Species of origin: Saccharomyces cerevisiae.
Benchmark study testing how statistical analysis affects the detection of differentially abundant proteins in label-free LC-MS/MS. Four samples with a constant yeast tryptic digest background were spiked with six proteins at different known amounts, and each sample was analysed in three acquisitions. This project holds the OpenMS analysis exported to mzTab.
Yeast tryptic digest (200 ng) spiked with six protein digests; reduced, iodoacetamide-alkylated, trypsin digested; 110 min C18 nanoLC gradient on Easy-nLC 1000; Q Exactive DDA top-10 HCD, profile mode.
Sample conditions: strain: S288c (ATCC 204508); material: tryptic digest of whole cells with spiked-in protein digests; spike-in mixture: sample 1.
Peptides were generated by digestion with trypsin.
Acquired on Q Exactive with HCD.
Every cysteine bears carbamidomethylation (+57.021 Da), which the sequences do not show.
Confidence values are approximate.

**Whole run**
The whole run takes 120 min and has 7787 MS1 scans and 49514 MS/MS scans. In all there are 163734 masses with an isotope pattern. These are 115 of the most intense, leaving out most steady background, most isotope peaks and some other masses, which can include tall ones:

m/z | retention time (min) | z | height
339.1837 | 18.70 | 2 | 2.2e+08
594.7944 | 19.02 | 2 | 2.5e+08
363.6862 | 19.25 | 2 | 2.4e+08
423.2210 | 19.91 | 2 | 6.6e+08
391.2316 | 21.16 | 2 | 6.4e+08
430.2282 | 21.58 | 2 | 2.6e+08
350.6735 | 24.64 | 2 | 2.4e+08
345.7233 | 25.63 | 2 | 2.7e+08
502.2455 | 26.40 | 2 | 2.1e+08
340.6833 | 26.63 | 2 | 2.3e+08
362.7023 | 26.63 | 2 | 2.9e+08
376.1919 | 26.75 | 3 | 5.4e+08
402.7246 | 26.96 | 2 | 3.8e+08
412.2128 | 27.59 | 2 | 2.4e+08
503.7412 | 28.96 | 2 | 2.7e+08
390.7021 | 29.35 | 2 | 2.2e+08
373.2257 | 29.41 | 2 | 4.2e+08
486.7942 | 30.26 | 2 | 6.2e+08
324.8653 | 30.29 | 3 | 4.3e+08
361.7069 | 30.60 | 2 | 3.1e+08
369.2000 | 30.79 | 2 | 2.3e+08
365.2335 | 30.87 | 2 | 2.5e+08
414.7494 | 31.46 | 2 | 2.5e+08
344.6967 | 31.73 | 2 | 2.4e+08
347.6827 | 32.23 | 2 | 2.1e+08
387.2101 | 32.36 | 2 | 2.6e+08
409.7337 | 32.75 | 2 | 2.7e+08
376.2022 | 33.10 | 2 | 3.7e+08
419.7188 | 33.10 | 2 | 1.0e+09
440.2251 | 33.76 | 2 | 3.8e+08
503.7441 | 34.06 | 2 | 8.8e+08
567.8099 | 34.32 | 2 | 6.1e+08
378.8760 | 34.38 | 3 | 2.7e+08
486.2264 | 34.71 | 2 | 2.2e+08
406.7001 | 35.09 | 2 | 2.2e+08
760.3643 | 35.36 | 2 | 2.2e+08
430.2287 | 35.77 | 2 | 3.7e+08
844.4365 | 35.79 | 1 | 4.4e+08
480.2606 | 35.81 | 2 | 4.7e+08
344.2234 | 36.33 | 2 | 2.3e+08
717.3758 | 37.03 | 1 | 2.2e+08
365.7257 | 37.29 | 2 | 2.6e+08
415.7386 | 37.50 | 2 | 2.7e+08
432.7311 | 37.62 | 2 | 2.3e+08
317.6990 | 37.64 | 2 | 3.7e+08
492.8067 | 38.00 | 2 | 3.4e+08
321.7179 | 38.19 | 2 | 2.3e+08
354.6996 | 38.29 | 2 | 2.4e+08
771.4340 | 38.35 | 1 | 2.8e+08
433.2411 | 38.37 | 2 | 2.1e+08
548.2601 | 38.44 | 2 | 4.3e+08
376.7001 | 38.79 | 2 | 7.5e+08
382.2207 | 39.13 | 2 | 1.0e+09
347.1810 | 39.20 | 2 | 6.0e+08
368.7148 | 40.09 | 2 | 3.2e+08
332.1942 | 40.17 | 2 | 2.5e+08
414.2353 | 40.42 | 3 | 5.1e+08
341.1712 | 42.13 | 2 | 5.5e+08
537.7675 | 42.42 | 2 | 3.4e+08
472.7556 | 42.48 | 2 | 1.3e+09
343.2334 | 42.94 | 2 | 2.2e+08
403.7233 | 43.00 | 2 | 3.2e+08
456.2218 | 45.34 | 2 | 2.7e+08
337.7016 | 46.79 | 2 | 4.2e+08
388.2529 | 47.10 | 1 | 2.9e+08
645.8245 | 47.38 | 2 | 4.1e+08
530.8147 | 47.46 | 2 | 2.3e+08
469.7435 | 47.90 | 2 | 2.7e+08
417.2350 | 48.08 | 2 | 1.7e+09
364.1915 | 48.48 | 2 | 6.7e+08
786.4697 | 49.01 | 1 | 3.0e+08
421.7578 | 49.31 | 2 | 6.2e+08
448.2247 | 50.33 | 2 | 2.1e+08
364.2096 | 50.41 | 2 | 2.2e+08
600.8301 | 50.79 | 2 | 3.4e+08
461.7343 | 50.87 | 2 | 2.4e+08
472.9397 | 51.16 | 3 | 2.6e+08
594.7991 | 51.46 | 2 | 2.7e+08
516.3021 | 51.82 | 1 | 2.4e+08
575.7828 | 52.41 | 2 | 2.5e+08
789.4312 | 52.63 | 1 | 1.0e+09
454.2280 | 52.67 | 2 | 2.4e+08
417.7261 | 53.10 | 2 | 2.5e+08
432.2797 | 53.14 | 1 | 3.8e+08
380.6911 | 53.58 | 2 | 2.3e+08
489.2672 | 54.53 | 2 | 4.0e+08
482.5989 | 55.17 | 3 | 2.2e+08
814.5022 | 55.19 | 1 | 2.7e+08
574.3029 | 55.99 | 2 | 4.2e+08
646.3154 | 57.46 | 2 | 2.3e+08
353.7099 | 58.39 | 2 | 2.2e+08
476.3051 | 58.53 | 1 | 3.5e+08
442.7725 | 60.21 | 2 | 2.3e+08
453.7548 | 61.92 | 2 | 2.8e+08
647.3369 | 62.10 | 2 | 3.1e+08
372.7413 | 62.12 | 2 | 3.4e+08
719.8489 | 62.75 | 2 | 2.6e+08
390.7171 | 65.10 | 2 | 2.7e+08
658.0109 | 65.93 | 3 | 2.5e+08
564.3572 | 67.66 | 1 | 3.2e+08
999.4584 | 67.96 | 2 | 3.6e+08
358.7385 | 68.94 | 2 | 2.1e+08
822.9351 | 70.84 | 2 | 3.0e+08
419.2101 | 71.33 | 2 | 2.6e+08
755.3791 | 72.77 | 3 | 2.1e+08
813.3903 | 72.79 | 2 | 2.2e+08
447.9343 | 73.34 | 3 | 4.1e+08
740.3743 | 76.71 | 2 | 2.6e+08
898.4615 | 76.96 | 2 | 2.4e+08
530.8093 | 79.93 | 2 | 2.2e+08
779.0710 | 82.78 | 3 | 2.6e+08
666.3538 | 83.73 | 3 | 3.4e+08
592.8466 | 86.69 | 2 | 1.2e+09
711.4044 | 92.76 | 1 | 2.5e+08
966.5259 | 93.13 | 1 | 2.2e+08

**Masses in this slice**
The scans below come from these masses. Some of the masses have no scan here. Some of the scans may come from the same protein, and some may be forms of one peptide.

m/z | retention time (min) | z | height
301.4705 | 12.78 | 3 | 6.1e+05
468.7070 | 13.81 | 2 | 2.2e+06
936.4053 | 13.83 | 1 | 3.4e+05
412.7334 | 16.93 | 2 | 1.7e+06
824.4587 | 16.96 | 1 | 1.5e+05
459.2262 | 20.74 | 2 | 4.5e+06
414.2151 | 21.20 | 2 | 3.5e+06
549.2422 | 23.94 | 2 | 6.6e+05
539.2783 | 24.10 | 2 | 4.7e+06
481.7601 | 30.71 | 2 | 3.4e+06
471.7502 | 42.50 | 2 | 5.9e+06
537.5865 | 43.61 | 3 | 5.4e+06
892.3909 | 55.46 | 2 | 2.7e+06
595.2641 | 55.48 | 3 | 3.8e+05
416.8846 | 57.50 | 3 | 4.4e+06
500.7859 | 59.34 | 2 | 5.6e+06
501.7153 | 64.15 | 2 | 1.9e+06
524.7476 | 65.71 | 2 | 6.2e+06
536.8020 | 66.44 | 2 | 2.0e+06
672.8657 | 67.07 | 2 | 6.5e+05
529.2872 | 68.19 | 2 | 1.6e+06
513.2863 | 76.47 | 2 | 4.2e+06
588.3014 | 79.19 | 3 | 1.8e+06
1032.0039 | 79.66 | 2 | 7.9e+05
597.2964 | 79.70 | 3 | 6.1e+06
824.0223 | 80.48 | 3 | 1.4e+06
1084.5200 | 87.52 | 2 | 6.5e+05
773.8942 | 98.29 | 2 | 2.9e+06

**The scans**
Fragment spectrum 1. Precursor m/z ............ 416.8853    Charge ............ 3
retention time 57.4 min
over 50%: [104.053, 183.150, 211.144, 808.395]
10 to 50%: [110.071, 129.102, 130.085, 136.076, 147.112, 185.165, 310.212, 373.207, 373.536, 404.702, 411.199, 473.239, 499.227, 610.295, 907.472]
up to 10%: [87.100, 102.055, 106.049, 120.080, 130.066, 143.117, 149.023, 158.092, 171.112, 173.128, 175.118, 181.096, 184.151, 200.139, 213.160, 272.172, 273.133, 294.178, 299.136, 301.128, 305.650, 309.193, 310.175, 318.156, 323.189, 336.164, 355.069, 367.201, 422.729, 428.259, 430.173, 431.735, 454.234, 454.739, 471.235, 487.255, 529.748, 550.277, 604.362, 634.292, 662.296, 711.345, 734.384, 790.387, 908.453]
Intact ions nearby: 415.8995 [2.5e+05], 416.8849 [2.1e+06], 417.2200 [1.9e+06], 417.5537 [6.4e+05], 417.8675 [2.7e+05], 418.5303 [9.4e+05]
Marked peaks:
147.112  y_1 +K
310.175  y_2 +Y
473.239  y_3 +Y
610.295  y_4 +H
305.650  y_4++
711.345  y_5 +T
808.395  y_6 +P
404.702  y_6++
907.472  y_7 +V
454.234  y_7++
373.207  y_9+++ +PL
129.102  y_1-H2O
130.085  y_1-NH3
790.387  y_6-H2O
310.212  PLV internal
318.156  PTH-H2O internal
336.164  PTH internal
499.227  PTHY internal
662.296  PTHYY internal
104.053  M immonium
110.071  H immonium
136.076  Y immonium
454.739  y_7++ iso1
Best match: MPLVPTHYYK, 0.99

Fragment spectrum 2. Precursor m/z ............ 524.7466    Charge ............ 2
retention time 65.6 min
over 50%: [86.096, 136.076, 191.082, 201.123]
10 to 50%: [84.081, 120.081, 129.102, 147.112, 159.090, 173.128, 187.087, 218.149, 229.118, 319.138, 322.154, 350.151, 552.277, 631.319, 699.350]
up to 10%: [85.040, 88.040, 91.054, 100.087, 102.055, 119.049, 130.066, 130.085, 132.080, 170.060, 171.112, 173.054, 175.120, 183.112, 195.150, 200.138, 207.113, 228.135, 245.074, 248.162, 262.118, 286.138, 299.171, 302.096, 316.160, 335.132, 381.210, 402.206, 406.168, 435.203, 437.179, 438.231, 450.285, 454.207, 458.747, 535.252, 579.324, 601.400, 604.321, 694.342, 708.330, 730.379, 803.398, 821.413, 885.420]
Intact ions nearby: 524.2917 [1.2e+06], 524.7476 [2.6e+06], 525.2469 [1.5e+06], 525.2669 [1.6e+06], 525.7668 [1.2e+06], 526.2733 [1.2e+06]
Marked peaks:
147.112  y_1 +K
218.149  y_2 +A
381.210  y_3 +Y
438.231  y_4 +G
552.277  y_5 +N
699.350  y_6 +F
885.420  y_7 +W
350.151  b_2 +YW
129.102  y_1-H2O
130.085  y_1-NH3
200.138  y_2-H2O
201.123  y_2-NH3
535.252  y_5-NH3
322.154  a_2
262.118  FN internal
319.138  FNG internal
335.132  NGY internal
84.081  K-NH3 immonium
120.081  F immonium
136.076  Y immonium
159.090  W immonium
Best match: YWFNGYAK, 0.99

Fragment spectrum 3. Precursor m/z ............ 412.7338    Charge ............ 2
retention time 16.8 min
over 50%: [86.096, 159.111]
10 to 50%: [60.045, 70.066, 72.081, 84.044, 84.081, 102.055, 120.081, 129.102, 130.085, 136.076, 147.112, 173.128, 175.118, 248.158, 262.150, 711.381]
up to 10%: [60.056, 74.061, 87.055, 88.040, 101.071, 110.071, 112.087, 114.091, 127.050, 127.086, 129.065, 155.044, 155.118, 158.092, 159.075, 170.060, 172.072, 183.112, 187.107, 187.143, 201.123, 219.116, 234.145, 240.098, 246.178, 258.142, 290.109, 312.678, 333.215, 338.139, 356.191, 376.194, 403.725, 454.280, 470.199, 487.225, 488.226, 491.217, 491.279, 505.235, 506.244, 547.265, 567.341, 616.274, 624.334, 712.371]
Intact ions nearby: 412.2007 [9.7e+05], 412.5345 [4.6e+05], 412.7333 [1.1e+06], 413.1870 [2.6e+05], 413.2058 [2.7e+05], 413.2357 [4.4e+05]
Marked peaks:
147.112  y_1 +K
246.178  y_2 +V
333.215  y_3 +S
624.334  y_6 +GPH
312.678  y_6++
711.381  y_7 +S
356.191  y_7++
201.123  b_2 +LS
258.142  b_3 +G
129.102  y_1-H2O
130.085  y_1-NH3
183.112  b_2-H2O
173.128  a_2
403.725  prec-H2O++
60.045  S immonium
70.066  P immonium
72.081  V immonium
84.081  K-NH3 immonium
86.096  L/I immonium
110.071  H immonium
Best match: LSGPHSVK, 0.98

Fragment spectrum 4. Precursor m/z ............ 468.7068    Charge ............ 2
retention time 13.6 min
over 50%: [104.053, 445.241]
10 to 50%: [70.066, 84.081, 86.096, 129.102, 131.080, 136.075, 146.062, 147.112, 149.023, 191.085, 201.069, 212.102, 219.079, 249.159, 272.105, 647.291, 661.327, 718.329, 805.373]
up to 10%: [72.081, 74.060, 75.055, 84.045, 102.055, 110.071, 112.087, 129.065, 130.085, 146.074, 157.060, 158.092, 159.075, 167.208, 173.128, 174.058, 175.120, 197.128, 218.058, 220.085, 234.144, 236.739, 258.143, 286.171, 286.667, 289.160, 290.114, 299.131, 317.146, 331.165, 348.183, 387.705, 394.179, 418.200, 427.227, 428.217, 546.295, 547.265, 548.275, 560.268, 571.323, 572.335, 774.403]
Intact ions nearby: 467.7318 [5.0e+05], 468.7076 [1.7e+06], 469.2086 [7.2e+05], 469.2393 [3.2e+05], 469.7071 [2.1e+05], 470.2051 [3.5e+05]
Marked peaks:
147.112  y_1 +K
234.144  y_2 +S
348.183  y_3 +N
445.241  y_4 +P
560.268  y_5 +D
647.291  y_6 +S
718.329  y_7 +A
805.373  y_8 +S
219.079  b_2 +MS
290.114  b_3 +A
129.102  y_1-H2O
130.085  y_1-NH3
331.165  y_3-NH3
427.227  y_4-H2O
428.217  y_4-NH3
394.179  y_8-H2O++
201.069  b_2-H2O
272.105  b_3-H2O
191.085  a_2
131.080  SA-CO internal
159.075  SA internal
212.102  PN internal
70.066  P immonium
84.081  K-NH3 immonium
104.053  M immonium
220.085  b_2 iso1
Best match: MSASDPNSK, 0.99

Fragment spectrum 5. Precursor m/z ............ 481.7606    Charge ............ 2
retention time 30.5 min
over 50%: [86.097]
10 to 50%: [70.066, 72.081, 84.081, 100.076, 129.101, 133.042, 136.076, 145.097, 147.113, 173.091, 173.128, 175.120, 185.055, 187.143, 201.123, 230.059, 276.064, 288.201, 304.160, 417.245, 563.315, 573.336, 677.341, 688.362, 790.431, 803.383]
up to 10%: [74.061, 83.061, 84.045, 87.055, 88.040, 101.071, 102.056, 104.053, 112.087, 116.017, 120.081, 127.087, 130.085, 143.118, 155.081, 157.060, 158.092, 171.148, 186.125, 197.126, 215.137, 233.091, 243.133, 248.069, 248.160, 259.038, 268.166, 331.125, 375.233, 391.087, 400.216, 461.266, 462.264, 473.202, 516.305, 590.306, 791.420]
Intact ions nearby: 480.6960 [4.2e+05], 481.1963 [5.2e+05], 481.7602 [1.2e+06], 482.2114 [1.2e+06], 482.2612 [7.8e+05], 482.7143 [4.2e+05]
Marked peaks:
147.113  y_1 +K
248.160  y_2 +T
461.266  y_4 +NV
590.306  y_5 +E
677.341  y_6 +S
790.431  y_7 +L
173.091  b_2 +AT
129.101  y_1-H2O
130.085  y_1-NH3
155.081  b_2-H2O
268.166  b_3-H2O
145.097  a_2
331.125  SEN internal
72.081  V immonium
74.061  T immonium
84.045  E-H2O immonium
84.081  K-NH3 immonium
86.097  L/I immonium
87.055  N immonium
102.056  E immonium
Best match: ATLSENVTK, 0.99

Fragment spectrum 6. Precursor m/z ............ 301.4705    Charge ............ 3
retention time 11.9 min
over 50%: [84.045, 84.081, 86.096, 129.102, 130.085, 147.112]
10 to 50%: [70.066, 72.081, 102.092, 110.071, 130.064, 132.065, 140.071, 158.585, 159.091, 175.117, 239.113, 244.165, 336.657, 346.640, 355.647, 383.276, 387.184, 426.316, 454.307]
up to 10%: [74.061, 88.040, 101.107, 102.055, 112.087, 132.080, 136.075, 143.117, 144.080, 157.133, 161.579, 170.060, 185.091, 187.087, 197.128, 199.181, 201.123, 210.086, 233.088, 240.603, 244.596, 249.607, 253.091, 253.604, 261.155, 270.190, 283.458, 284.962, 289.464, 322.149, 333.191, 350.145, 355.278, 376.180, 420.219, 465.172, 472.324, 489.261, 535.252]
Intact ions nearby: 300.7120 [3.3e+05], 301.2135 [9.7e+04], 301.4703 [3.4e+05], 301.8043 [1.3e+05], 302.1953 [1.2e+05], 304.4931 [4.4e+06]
Marked peaks:
147.112  y_1 +K
74.061  y_1++
333.191  y_2 +W
420.219  y_3 +S
535.252  y_4 +D
336.657  y_5++ +H
387.184  y_6++ +T
129.102  y_1-H2O
130.085  y_1-NH3
158.585  y_2-NH3++
350.145  b_3-H2O
465.172  b_4-H2O
233.088  b_4-H2O++
102.055  a_1
84.045  E-H2O immonium
84.081  K-NH3 immonium
88.040  D immonium
101.107  K immonium
110.071  H immonium
159.091  W immonium
Best match: ETHDSWK, 0.99

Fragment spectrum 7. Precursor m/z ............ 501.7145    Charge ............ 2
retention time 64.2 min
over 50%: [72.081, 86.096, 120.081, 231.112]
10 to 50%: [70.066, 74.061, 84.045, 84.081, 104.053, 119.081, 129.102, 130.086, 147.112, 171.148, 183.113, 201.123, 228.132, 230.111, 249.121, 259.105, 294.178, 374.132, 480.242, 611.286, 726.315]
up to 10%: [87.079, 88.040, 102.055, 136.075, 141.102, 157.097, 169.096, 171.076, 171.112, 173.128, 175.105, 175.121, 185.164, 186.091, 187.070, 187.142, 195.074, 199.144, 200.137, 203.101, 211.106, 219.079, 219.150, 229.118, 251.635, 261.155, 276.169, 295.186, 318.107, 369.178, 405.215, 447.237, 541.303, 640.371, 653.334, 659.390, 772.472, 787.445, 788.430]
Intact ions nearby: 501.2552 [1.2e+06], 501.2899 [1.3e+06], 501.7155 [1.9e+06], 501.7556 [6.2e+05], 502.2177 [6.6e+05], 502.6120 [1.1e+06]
Marked peaks:
147.112  y_1 +K
294.178  y_2 +F
480.242  y_4 +GE
611.286  y_5 +M
726.315  y_6 +D
129.102  y_1-H2O
130.086  y_1-NH3
276.169  y_2-H2O
405.215  y_3-H2O
259.105  b_2-H2O
374.132  b_3-H2O
102.055  a_1
249.121  a_2
84.045  E-H2O immonium
84.081  K-NH3 immonium
88.040  D immonium
104.053  M immonium
120.081  F immonium
Best match: EFDMGEFK, 0.99

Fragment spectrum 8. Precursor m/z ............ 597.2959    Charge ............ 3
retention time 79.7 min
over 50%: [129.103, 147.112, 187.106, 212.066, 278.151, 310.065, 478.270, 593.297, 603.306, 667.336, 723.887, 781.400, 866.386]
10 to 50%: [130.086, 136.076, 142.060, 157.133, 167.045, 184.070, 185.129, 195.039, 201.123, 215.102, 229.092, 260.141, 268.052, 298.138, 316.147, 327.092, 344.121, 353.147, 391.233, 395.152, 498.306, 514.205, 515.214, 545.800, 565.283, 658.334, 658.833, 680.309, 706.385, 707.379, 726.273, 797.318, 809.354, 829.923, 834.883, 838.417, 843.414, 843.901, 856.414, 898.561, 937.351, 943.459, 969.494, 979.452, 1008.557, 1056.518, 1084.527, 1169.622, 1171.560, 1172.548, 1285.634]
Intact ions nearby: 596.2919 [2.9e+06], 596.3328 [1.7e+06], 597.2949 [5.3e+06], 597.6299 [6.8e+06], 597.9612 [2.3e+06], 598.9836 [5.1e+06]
Marked peaks:
147.112  y_1 +K
278.151  y_2 +M
391.233  y_3 +L
478.270  y_4 +S
593.297  y_5 +D
706.385  y_6 +I
545.800  y_9++ +RDL
603.306  y_10++ +D
667.336  y_11++ +Q
723.887  y_12++ +I
781.400  y_13++ +D
838.417  y_14++ +N
229.092  b_2 +NN
344.121  b_3 +D
129.103  y_1-H2O
130.086  y_1-NH3
260.141  y_2-H2O
658.334  y_11-H2O++
658.833  y_11-NH3++
829.923  y_14-NH3++
212.066  b_2-NH3
327.092  b_3-NH3
201.123  SL internal
498.306  RDLI internal
Best match: NNDIQDRDLIDSLMK, 0.99

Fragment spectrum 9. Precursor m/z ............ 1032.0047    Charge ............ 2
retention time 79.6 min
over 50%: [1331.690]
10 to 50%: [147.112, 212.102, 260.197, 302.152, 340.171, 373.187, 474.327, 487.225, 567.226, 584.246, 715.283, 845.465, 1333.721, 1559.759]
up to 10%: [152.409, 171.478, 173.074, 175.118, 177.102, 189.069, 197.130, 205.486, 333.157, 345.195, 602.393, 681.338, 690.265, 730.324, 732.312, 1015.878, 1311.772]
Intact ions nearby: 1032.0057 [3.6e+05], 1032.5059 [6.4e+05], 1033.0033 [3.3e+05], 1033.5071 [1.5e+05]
Marked peaks:
147.112  y_1 +K
260.197  y_2 +L
474.327  y_4 +TI
602.393  y_5 +Q
845.465  y_7 +NE
1331.690  y_11
1559.759  y_13 +NN
189.069  b_2 +MG
302.152  b_3 +I
373.187  b_4 +A
732.312  b_7 +MNN
715.283  b_7-NH3
345.195  a_4
212.102  NP internal
487.225  PNFQ internal
Best match: MGIAMNNPNFQNEQTILK, 0.99

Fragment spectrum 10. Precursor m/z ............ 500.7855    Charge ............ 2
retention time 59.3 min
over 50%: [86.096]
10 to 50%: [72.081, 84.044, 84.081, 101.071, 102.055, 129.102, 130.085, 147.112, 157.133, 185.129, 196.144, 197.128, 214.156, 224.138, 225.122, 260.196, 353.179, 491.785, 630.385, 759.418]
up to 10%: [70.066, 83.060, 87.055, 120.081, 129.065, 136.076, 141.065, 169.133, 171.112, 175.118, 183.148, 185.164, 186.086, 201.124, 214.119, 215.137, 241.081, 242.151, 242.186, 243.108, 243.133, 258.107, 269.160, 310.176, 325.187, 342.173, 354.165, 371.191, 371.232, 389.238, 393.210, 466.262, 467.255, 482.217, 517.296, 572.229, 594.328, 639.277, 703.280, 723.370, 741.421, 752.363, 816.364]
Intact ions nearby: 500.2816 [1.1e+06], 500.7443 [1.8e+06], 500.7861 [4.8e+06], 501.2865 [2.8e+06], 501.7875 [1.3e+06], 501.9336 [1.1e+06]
Marked peaks:
147.112  y_1 +K
260.196  y_2 +L
389.238  y_3 +E
517.296  y_4 +Q
630.385  y_5 +L
759.418  y_6 +E
242.151  b_2 +QL
371.191  b_3 +E
129.102  y_1-H2O
130.085  y_1-NH3
242.186  y_2-H2O
371.232  y_3-H2O
224.138  b_2-H2O
225.122  b_2-NH3
353.179  b_3-H2O
354.165  b_3-NH3
466.262  b_4-H2O
594.328  b_5-H2O
723.370  b_6-H2O
101.071  a_1
214.156  a_2
491.785  prec-H2O++
215.137  LE-CO internal
243.133  LE internal
258.107  QE internal
84.044  E-H2O immonium
84.081  K-NH3 immonium
86.096  L/I immonium
102.055  E immonium
Best match: QLELQELK, 0.99

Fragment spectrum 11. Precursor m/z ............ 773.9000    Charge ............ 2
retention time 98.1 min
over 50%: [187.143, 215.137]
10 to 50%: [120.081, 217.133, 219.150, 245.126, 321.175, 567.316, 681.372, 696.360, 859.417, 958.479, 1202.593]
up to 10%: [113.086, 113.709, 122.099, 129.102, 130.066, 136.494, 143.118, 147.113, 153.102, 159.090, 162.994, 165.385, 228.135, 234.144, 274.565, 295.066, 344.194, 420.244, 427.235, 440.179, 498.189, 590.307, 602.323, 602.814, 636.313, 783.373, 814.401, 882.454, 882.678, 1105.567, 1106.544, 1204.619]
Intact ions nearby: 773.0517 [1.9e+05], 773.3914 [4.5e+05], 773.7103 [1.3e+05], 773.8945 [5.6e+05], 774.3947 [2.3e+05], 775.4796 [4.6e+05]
Marked peaks: none made
Best match: no confident match

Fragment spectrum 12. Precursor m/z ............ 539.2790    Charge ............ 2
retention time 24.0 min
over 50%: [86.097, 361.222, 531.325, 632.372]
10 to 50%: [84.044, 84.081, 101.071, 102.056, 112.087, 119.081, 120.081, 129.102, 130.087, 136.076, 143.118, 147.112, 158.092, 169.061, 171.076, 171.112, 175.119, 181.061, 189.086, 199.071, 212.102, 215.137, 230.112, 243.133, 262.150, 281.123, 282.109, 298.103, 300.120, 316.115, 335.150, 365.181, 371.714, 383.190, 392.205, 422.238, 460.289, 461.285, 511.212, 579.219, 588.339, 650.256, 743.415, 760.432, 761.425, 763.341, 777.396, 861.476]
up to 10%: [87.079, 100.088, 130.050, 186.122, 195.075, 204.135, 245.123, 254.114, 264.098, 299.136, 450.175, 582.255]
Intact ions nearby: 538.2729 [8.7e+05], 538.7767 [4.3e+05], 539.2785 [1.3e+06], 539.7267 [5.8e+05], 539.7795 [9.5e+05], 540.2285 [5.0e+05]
Marked peaks:
175.119  y_1 +R
262.150  y_2 +S
361.222  y_3 +V
460.289  y_4 +V
531.325  y_5 +A
632.372  y_6 +T
760.432  y_7 +Q
861.476  y_8 +T
158.092  y_1-NH3
245.123  y_2-NH3
743.415  y_7-NH3
371.714  y_7-H2O++
422.238  y_8-H2O++
199.071  b_2-H2O
300.120  b_3-H2O
102.056  a_1
189.086  a_2
84.044  E-H2O immonium
101.071  Q immonium
112.087  R-NH3 immonium
Best match: ESTQTAVVSR, 0.99

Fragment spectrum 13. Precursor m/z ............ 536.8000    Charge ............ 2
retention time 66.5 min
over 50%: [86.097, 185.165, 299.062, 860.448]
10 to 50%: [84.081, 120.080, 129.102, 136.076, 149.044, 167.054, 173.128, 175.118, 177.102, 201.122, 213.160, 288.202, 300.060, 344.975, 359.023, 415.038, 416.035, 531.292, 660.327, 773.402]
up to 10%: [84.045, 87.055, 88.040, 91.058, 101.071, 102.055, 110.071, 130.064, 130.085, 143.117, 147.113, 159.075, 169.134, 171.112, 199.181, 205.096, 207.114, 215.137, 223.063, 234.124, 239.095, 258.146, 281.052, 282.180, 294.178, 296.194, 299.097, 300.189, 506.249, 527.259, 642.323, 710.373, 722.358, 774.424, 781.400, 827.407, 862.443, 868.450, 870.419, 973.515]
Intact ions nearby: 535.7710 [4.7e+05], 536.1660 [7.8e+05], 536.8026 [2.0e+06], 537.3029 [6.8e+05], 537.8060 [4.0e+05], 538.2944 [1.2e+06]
Marked peaks:
175.118  y_1 +R
288.202  y_2 +L
531.292  y_4 +NE
660.327  y_5 +E
773.402  y_6 +L
860.448  y_7 +S
973.515  y_8 +L
213.160  b_2 +VL
300.189  b_3 +S
642.323  y_5-H2O
282.180  b_3-H2O
185.165  a_2
173.128  LS-CO internal
201.122  LS internal
84.045  E-H2O immonium
86.097  L/I immonium
87.055  N immonium
102.055  E immonium
Best match: VLSLENELR, 0.99

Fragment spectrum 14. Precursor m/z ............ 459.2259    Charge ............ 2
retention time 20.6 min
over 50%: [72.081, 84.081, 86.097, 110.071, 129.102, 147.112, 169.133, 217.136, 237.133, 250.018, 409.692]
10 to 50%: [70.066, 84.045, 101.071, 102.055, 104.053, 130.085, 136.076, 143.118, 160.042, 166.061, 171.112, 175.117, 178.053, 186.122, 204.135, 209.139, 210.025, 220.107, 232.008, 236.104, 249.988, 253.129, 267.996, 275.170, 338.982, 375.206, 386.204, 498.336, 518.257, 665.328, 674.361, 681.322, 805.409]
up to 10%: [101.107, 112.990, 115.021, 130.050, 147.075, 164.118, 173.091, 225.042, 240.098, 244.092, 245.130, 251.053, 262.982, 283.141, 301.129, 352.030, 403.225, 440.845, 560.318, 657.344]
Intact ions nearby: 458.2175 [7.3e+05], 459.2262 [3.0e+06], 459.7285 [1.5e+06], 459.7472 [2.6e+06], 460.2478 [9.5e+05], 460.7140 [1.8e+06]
Marked peaks:
147.112  y_1 +K
204.135  y_2 +G
275.170  y_3 +A
403.225  y_4 +Q
518.257  y_5 +D
665.328  y_6 +F
409.692  y_7++ +H[+15.9949]
253.129  b_2 +VH[+15.9949]
129.102  y_1-H2O
130.085  y_1-NH3
186.122  y_2-H2O
386.204  y_4-NH3
72.081  V immonium
84.045  Q-NH3 immonium
84.081  K-NH3 immonium
101.071  Q immonium
101.107  K immonium
110.071  H immonium
Best match: VH[+15.9949]FDQAGK, 0.60

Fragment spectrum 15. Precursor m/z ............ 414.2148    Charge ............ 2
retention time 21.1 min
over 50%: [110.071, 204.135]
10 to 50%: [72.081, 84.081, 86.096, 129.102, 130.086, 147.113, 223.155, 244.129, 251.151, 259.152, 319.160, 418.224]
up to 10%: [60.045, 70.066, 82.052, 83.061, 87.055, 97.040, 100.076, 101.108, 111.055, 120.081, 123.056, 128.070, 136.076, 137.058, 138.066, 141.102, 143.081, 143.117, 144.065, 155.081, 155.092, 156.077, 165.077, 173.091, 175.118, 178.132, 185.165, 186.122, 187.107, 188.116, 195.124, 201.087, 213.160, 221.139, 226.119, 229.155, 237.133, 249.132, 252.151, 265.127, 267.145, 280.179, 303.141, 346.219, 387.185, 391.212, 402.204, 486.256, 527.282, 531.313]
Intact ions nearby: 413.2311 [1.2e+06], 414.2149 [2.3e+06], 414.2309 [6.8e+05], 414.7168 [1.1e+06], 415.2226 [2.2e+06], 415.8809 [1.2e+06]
Marked peaks:
147.113  y_1 +K
204.135  y_2 +G
319.160  y_3 +D
346.219  b_3 +VVF
129.102  y_1-H2O
130.086  y_1-NH3
186.122  y_2-H2O
187.107  y_2-NH3
72.081  V immonium
84.081  K-NH3 immonium
101.108  K immonium
120.081  F immonium
136.076  Y immonium
Best match: VVFYDGK, 0.45

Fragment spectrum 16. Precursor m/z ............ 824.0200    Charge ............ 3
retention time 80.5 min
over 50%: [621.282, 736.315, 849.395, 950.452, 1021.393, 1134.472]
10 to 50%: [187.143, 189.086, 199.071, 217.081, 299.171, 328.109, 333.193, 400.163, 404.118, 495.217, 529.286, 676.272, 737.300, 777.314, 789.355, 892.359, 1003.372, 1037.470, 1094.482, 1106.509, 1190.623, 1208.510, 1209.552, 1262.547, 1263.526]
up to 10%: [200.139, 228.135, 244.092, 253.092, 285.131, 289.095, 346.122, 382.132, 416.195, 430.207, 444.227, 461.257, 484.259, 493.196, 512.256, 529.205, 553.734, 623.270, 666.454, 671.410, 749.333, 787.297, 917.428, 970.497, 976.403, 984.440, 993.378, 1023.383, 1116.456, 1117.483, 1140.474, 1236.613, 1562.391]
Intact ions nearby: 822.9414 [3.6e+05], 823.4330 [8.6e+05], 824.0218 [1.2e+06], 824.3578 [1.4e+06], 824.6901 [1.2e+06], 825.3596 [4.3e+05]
Marked peaks:
333.193  y_2 +WK
461.257  y_3 +Q
621.282  y_4 +C
736.315  y_5 +D
849.395  y_6 +L
950.452  y_7 +T
1037.470  y_8 +S
1094.482  y_9 +G
217.081  b_2 +DT
346.122  b_3 +E
493.196  b_4 +F
777.314  b_6 +FH
892.359  b_7 +D
1021.393  b_8 +E
1134.472  b_9 +L
1262.547  b_10 +Q
444.227  y_3-NH3
416.195  y_6-H2O++
199.071  b_2-H2O
328.109  b_3-H2O
1003.372  b_8-H2O
1116.456  b_9-H2O
189.086  a_2
253.092  HD internal
289.095  CQ internal
400.163  FHD internal
495.217  HDEL internal
529.205  FHDE internal
Best match: DTEFFHDELQNGSTLDCQWK, 0.99

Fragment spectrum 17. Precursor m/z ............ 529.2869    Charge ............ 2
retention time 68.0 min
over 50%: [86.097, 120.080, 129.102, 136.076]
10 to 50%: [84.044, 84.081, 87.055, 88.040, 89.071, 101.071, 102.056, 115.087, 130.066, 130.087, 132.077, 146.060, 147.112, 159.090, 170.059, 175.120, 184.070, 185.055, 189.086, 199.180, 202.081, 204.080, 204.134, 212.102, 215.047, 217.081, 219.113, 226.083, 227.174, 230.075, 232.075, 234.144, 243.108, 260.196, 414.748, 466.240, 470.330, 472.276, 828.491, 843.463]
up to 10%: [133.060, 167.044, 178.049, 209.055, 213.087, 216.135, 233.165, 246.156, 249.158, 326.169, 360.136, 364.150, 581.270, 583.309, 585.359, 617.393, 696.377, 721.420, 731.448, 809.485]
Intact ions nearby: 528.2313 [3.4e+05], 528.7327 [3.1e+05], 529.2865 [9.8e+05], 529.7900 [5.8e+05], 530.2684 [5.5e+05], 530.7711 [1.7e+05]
Marked peaks:
147.112  y_1 +K
260.196  y_2 +L
472.276  y_4 +PD
585.359  y_5 +L
232.075  b_2 +AC
360.136  b_3 +Q
129.102  y_1-H2O
130.087  y_1-NH3
204.080  a_2
326.169  LPD internal
84.044  Q-NH3 immonium
84.081  K-NH3 immonium
86.097  L/I immonium
88.040  D immonium
101.071  Q immonium
Best match: ACQLLPDLK, 0.95

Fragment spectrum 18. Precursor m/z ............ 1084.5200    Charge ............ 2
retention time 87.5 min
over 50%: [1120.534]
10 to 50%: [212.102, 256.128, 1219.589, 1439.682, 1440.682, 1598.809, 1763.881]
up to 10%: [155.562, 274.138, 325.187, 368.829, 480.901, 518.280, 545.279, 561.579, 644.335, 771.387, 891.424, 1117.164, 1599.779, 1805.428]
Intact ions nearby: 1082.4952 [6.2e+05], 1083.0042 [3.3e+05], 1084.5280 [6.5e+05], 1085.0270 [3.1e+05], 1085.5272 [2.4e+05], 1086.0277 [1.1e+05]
Marked peaks:
1120.534  y_10
1219.589  y_11 +V
1439.682  y_13 +GY
1763.881  y_16 +PNI
274.138  b_3 +SSV
256.128  b_3-H2O
212.102  PN internal
325.187  PNI internal
644.335  PNIGYV internal
1440.682  y_13 iso1
Best match: SSVMPNIGYVPGLTNNEYGR, 0.90

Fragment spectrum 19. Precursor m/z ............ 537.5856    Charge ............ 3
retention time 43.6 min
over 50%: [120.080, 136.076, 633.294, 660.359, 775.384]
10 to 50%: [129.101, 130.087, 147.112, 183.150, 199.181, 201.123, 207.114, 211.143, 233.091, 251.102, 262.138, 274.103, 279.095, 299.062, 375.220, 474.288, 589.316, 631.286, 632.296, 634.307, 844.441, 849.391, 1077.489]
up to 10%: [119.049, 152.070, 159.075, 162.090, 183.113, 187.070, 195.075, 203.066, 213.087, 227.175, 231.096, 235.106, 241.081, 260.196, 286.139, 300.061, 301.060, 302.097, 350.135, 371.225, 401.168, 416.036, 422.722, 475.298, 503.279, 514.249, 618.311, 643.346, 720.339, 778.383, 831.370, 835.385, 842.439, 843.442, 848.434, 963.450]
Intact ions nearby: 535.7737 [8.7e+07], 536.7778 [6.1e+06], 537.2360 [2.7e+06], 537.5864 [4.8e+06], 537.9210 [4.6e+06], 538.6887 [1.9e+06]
Marked peaks:
147.112  y_1 +K
262.138  y_2 +D
375.220  y_3 +I
503.279  y_4 +Q
201.123  b_2 +SI
129.101  y_1-H2O
130.087  y_1-NH3
835.385  y_7-NH3
963.450  y_8-H2O
183.113  b_2-H2O
302.097  DEG internal
350.135  GEY internal
136.076  Y immonium
Best match: SILSNDEGEYQIDK, 0.80

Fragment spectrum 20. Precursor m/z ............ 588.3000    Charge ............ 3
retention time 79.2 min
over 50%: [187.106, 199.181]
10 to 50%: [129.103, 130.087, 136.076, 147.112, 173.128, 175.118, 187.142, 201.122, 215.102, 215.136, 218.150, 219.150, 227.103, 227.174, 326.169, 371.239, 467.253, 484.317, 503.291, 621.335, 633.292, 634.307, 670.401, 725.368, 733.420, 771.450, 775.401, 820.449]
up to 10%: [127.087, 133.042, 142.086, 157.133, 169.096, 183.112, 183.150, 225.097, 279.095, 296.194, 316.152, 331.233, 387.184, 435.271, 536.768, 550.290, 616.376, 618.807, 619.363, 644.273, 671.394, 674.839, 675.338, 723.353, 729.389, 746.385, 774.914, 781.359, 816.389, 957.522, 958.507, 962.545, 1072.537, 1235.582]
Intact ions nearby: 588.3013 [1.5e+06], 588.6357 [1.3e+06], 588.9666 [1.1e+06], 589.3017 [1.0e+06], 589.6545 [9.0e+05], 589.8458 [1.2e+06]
Marked peaks:
147.112  y_1 +K
218.150  y_2 +A
331.233  y_3 +L
733.420  y_7
820.449  y_8 +S
957.522  y_9 +H
1072.537  y_10 +D
536.768  y_10++
1235.582  y_11 +Y
674.839  y_12++ +L
725.368  y_13++ +T
774.914  y_14++ +V
215.102  b_2 +DV
129.103  y_1-H2O
130.087  y_1-NH3
201.122  y_2-NH3
634.307  b_12-H2O++
187.106  a_2
136.076  Y immonium
675.338  y_12++ iso1
Best match: DVVTLYDHSPSAFLAK, 0.90

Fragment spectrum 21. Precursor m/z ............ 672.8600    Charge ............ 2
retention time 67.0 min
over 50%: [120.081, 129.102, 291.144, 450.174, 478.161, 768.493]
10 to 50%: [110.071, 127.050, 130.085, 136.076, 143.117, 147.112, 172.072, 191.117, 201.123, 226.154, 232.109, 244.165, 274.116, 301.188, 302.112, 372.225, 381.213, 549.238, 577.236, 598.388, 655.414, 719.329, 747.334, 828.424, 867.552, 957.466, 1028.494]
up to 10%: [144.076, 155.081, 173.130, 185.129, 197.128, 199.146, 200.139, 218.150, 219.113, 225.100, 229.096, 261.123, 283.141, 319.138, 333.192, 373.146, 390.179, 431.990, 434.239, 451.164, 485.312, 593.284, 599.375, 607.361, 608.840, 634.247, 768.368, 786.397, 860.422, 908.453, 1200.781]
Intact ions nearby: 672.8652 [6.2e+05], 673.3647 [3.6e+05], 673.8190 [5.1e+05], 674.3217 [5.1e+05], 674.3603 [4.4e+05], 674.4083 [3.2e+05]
Marked peaks:
147.112  y_1 +K
244.165  y_2 +P
301.188  y_3 +G
372.225  y_4 +A
485.312  y_5 +L
598.388  y_6 +I
768.493  y_8 +GI
867.552  y_9 +V
478.161  b_4
577.236  b_5 +V
634.247  b_6 +G
747.334  b_7 +I
860.422  b_8 +I
129.102  y_1-H2O
130.085  y_1-NH3
226.154  y_2-H2O
608.840  y_12-NH3++
450.174  a_4
549.238  a_5
110.071  H immonium
Best match: [-17.0265]-QNDHVGIILAGPK, 0.90

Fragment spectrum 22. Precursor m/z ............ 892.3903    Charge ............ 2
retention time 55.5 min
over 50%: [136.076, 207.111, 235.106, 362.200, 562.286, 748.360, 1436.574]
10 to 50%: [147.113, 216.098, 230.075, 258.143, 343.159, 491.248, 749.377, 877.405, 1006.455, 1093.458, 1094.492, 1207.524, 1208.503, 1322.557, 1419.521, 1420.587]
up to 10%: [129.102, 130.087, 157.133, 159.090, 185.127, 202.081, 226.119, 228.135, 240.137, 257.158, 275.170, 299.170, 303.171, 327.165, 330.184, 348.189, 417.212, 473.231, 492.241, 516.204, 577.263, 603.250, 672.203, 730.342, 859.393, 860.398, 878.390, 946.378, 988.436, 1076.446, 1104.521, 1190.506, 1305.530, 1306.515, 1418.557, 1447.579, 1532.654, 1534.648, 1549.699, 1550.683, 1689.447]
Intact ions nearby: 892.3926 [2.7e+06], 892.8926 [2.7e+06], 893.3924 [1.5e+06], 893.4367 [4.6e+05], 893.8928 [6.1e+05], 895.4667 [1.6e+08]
Marked peaks:
147.113  y_1 +K
275.170  y_2 +Q
362.200  y_3 +S
491.248  y_4 +E
562.286  y_5 +A
748.360  y_6 +W
877.405  y_7 +E
1006.455  y_8 +E
1093.458  y_9 +S
1207.524  y_10 +N
1322.557  y_11 +D
1436.574  y_12 +N
1549.699  y_13 +I
235.106  b_2 +YA
348.189  b_3 +I
577.263  b_5 +ND
129.102  y_1-H2O
130.087  y_1-NH3
258.143  y_2-NH3
473.231  y_4-H2O
730.342  y_6-H2O
859.393  y_7-H2O
988.436  y_8-H2O
1076.446  y_9-NH3
1190.506  y_10-NH3
1305.530  y_11-NH3
1418.557  y_12-H2O
1532.654  y_13-NH3
330.184  b_3-H2O
207.111  a_2
157.133  AI-CO internal
185.127  AI internal
202.081  NS internal
216.098  SQ internal
228.135  IN internal
230.075  ND internal
299.170  AIN internal
343.159  IND internal
516.204  EEWA internal
136.076  Y immonium
159.090  W immonium
860.398  y_7-H2O iso1
Best match: YAINDNSEEWAESQK, 0.99

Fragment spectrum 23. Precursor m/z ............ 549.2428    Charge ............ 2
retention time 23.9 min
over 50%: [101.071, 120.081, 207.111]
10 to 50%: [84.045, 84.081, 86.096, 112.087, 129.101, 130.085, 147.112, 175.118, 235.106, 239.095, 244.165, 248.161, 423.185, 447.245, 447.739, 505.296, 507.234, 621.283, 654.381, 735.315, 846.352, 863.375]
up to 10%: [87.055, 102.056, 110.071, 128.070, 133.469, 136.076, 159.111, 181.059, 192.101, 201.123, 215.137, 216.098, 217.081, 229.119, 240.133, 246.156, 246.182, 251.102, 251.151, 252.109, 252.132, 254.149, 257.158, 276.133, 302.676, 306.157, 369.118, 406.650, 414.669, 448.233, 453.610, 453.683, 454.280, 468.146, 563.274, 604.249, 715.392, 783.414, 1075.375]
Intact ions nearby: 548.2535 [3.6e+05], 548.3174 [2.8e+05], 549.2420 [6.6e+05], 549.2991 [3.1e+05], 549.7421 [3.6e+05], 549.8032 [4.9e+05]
Marked peaks:
175.118  y_1 +R
306.157  y_2 +M
507.234  y_5 +GGS
735.315  y_7 +NN
863.375  y_8 +Q
235.106  b_2 +SF
604.249  y_6-NH3
846.352  y_8-NH3
423.185  y_8-H2O++
207.111  a_2
84.045  Q-NH3 immonium
87.055  N immonium
101.071  Q immonium
112.087  R-NH3 immonium
120.081  F immonium
Best match: SFQNNGGSMR, 0.99

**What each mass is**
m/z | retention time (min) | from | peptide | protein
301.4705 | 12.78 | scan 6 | ETHDSWK | IPP1
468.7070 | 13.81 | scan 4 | MSASDPNSK | TYS1
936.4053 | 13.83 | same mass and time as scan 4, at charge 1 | MSASDPNSK | TYS1
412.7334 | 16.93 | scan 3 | LSGPHSVK | GCV1
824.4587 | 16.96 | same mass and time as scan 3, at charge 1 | LSGPHSVK | GCV1
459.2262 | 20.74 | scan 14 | VH[+15.9949]FDQAGK (uncertain) | RPL13B (or a close relative), if the peptide is right
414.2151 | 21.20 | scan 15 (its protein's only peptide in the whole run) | VVFYDGK (only a guess) | CAF130, if the peptide is right (rests on one peptide)
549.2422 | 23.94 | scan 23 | SFQNNGGSMR | PAM1
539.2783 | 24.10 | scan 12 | ESTQTAVVSR | KRE33
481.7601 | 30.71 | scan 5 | ATLSENVTK | YCR090C
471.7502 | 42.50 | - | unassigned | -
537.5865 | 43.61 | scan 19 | SILSNDEGEYQIDK (uncertain) | STU2, if the peptide is right
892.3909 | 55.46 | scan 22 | YAINDNSEEWAESQK | KRE33
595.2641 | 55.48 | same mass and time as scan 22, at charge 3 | YAINDNSEEWAESQK | KRE33
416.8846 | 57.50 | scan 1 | MPLVPTHYYK | GCV1
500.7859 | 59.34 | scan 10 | QLELQELK | KRE33
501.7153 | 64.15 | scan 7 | EFDMGEFK | SAS10
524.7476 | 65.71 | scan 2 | YWFNGYAK | GCV1
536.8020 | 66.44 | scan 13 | VLSLENELR | STU2
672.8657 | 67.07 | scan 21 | [-17.0265]-QNDHVGIILAGPK | YHI9
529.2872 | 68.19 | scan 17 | ACQLLPDLK | BPT1
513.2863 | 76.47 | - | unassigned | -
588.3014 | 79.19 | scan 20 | DVVTLYDHSPSAFLAK | PAM1
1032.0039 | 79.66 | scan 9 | MGIAMNNPNFQNEQTILK | PAM1
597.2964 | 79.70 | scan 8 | NNDIQDRDLIDSLMK | ERG11
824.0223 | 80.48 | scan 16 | DTEFFHDELQNGSTLDCQWK | GCV1
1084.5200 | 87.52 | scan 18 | SSVMPNIGYVPGLTNNEYGR | PAM1
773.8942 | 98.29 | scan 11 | unassigned | -

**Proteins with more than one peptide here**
- Scans 1, 2, 3 and 16: 4 peptides of Aminomethyltransferase, mitochondrial (GCV1, P48015). These scans cover residues 73-80, 137-156, 293-300 and 390-399 of its 400 residues.
- Scans 9, 18, 20 and 23: 4 peptides of Protein PAM1 (PAM1, P37304). These scans cover residues 198-213, 263-280, 624-643 and 679-688 of its 830 residues.
- Scans 10, 12 and 22: 3 peptides of RNA cytidine acetyltransferase (KRE33, P53914). These scans cover residues 231-238, 440-449 and 995-1009 of its 1056 residues.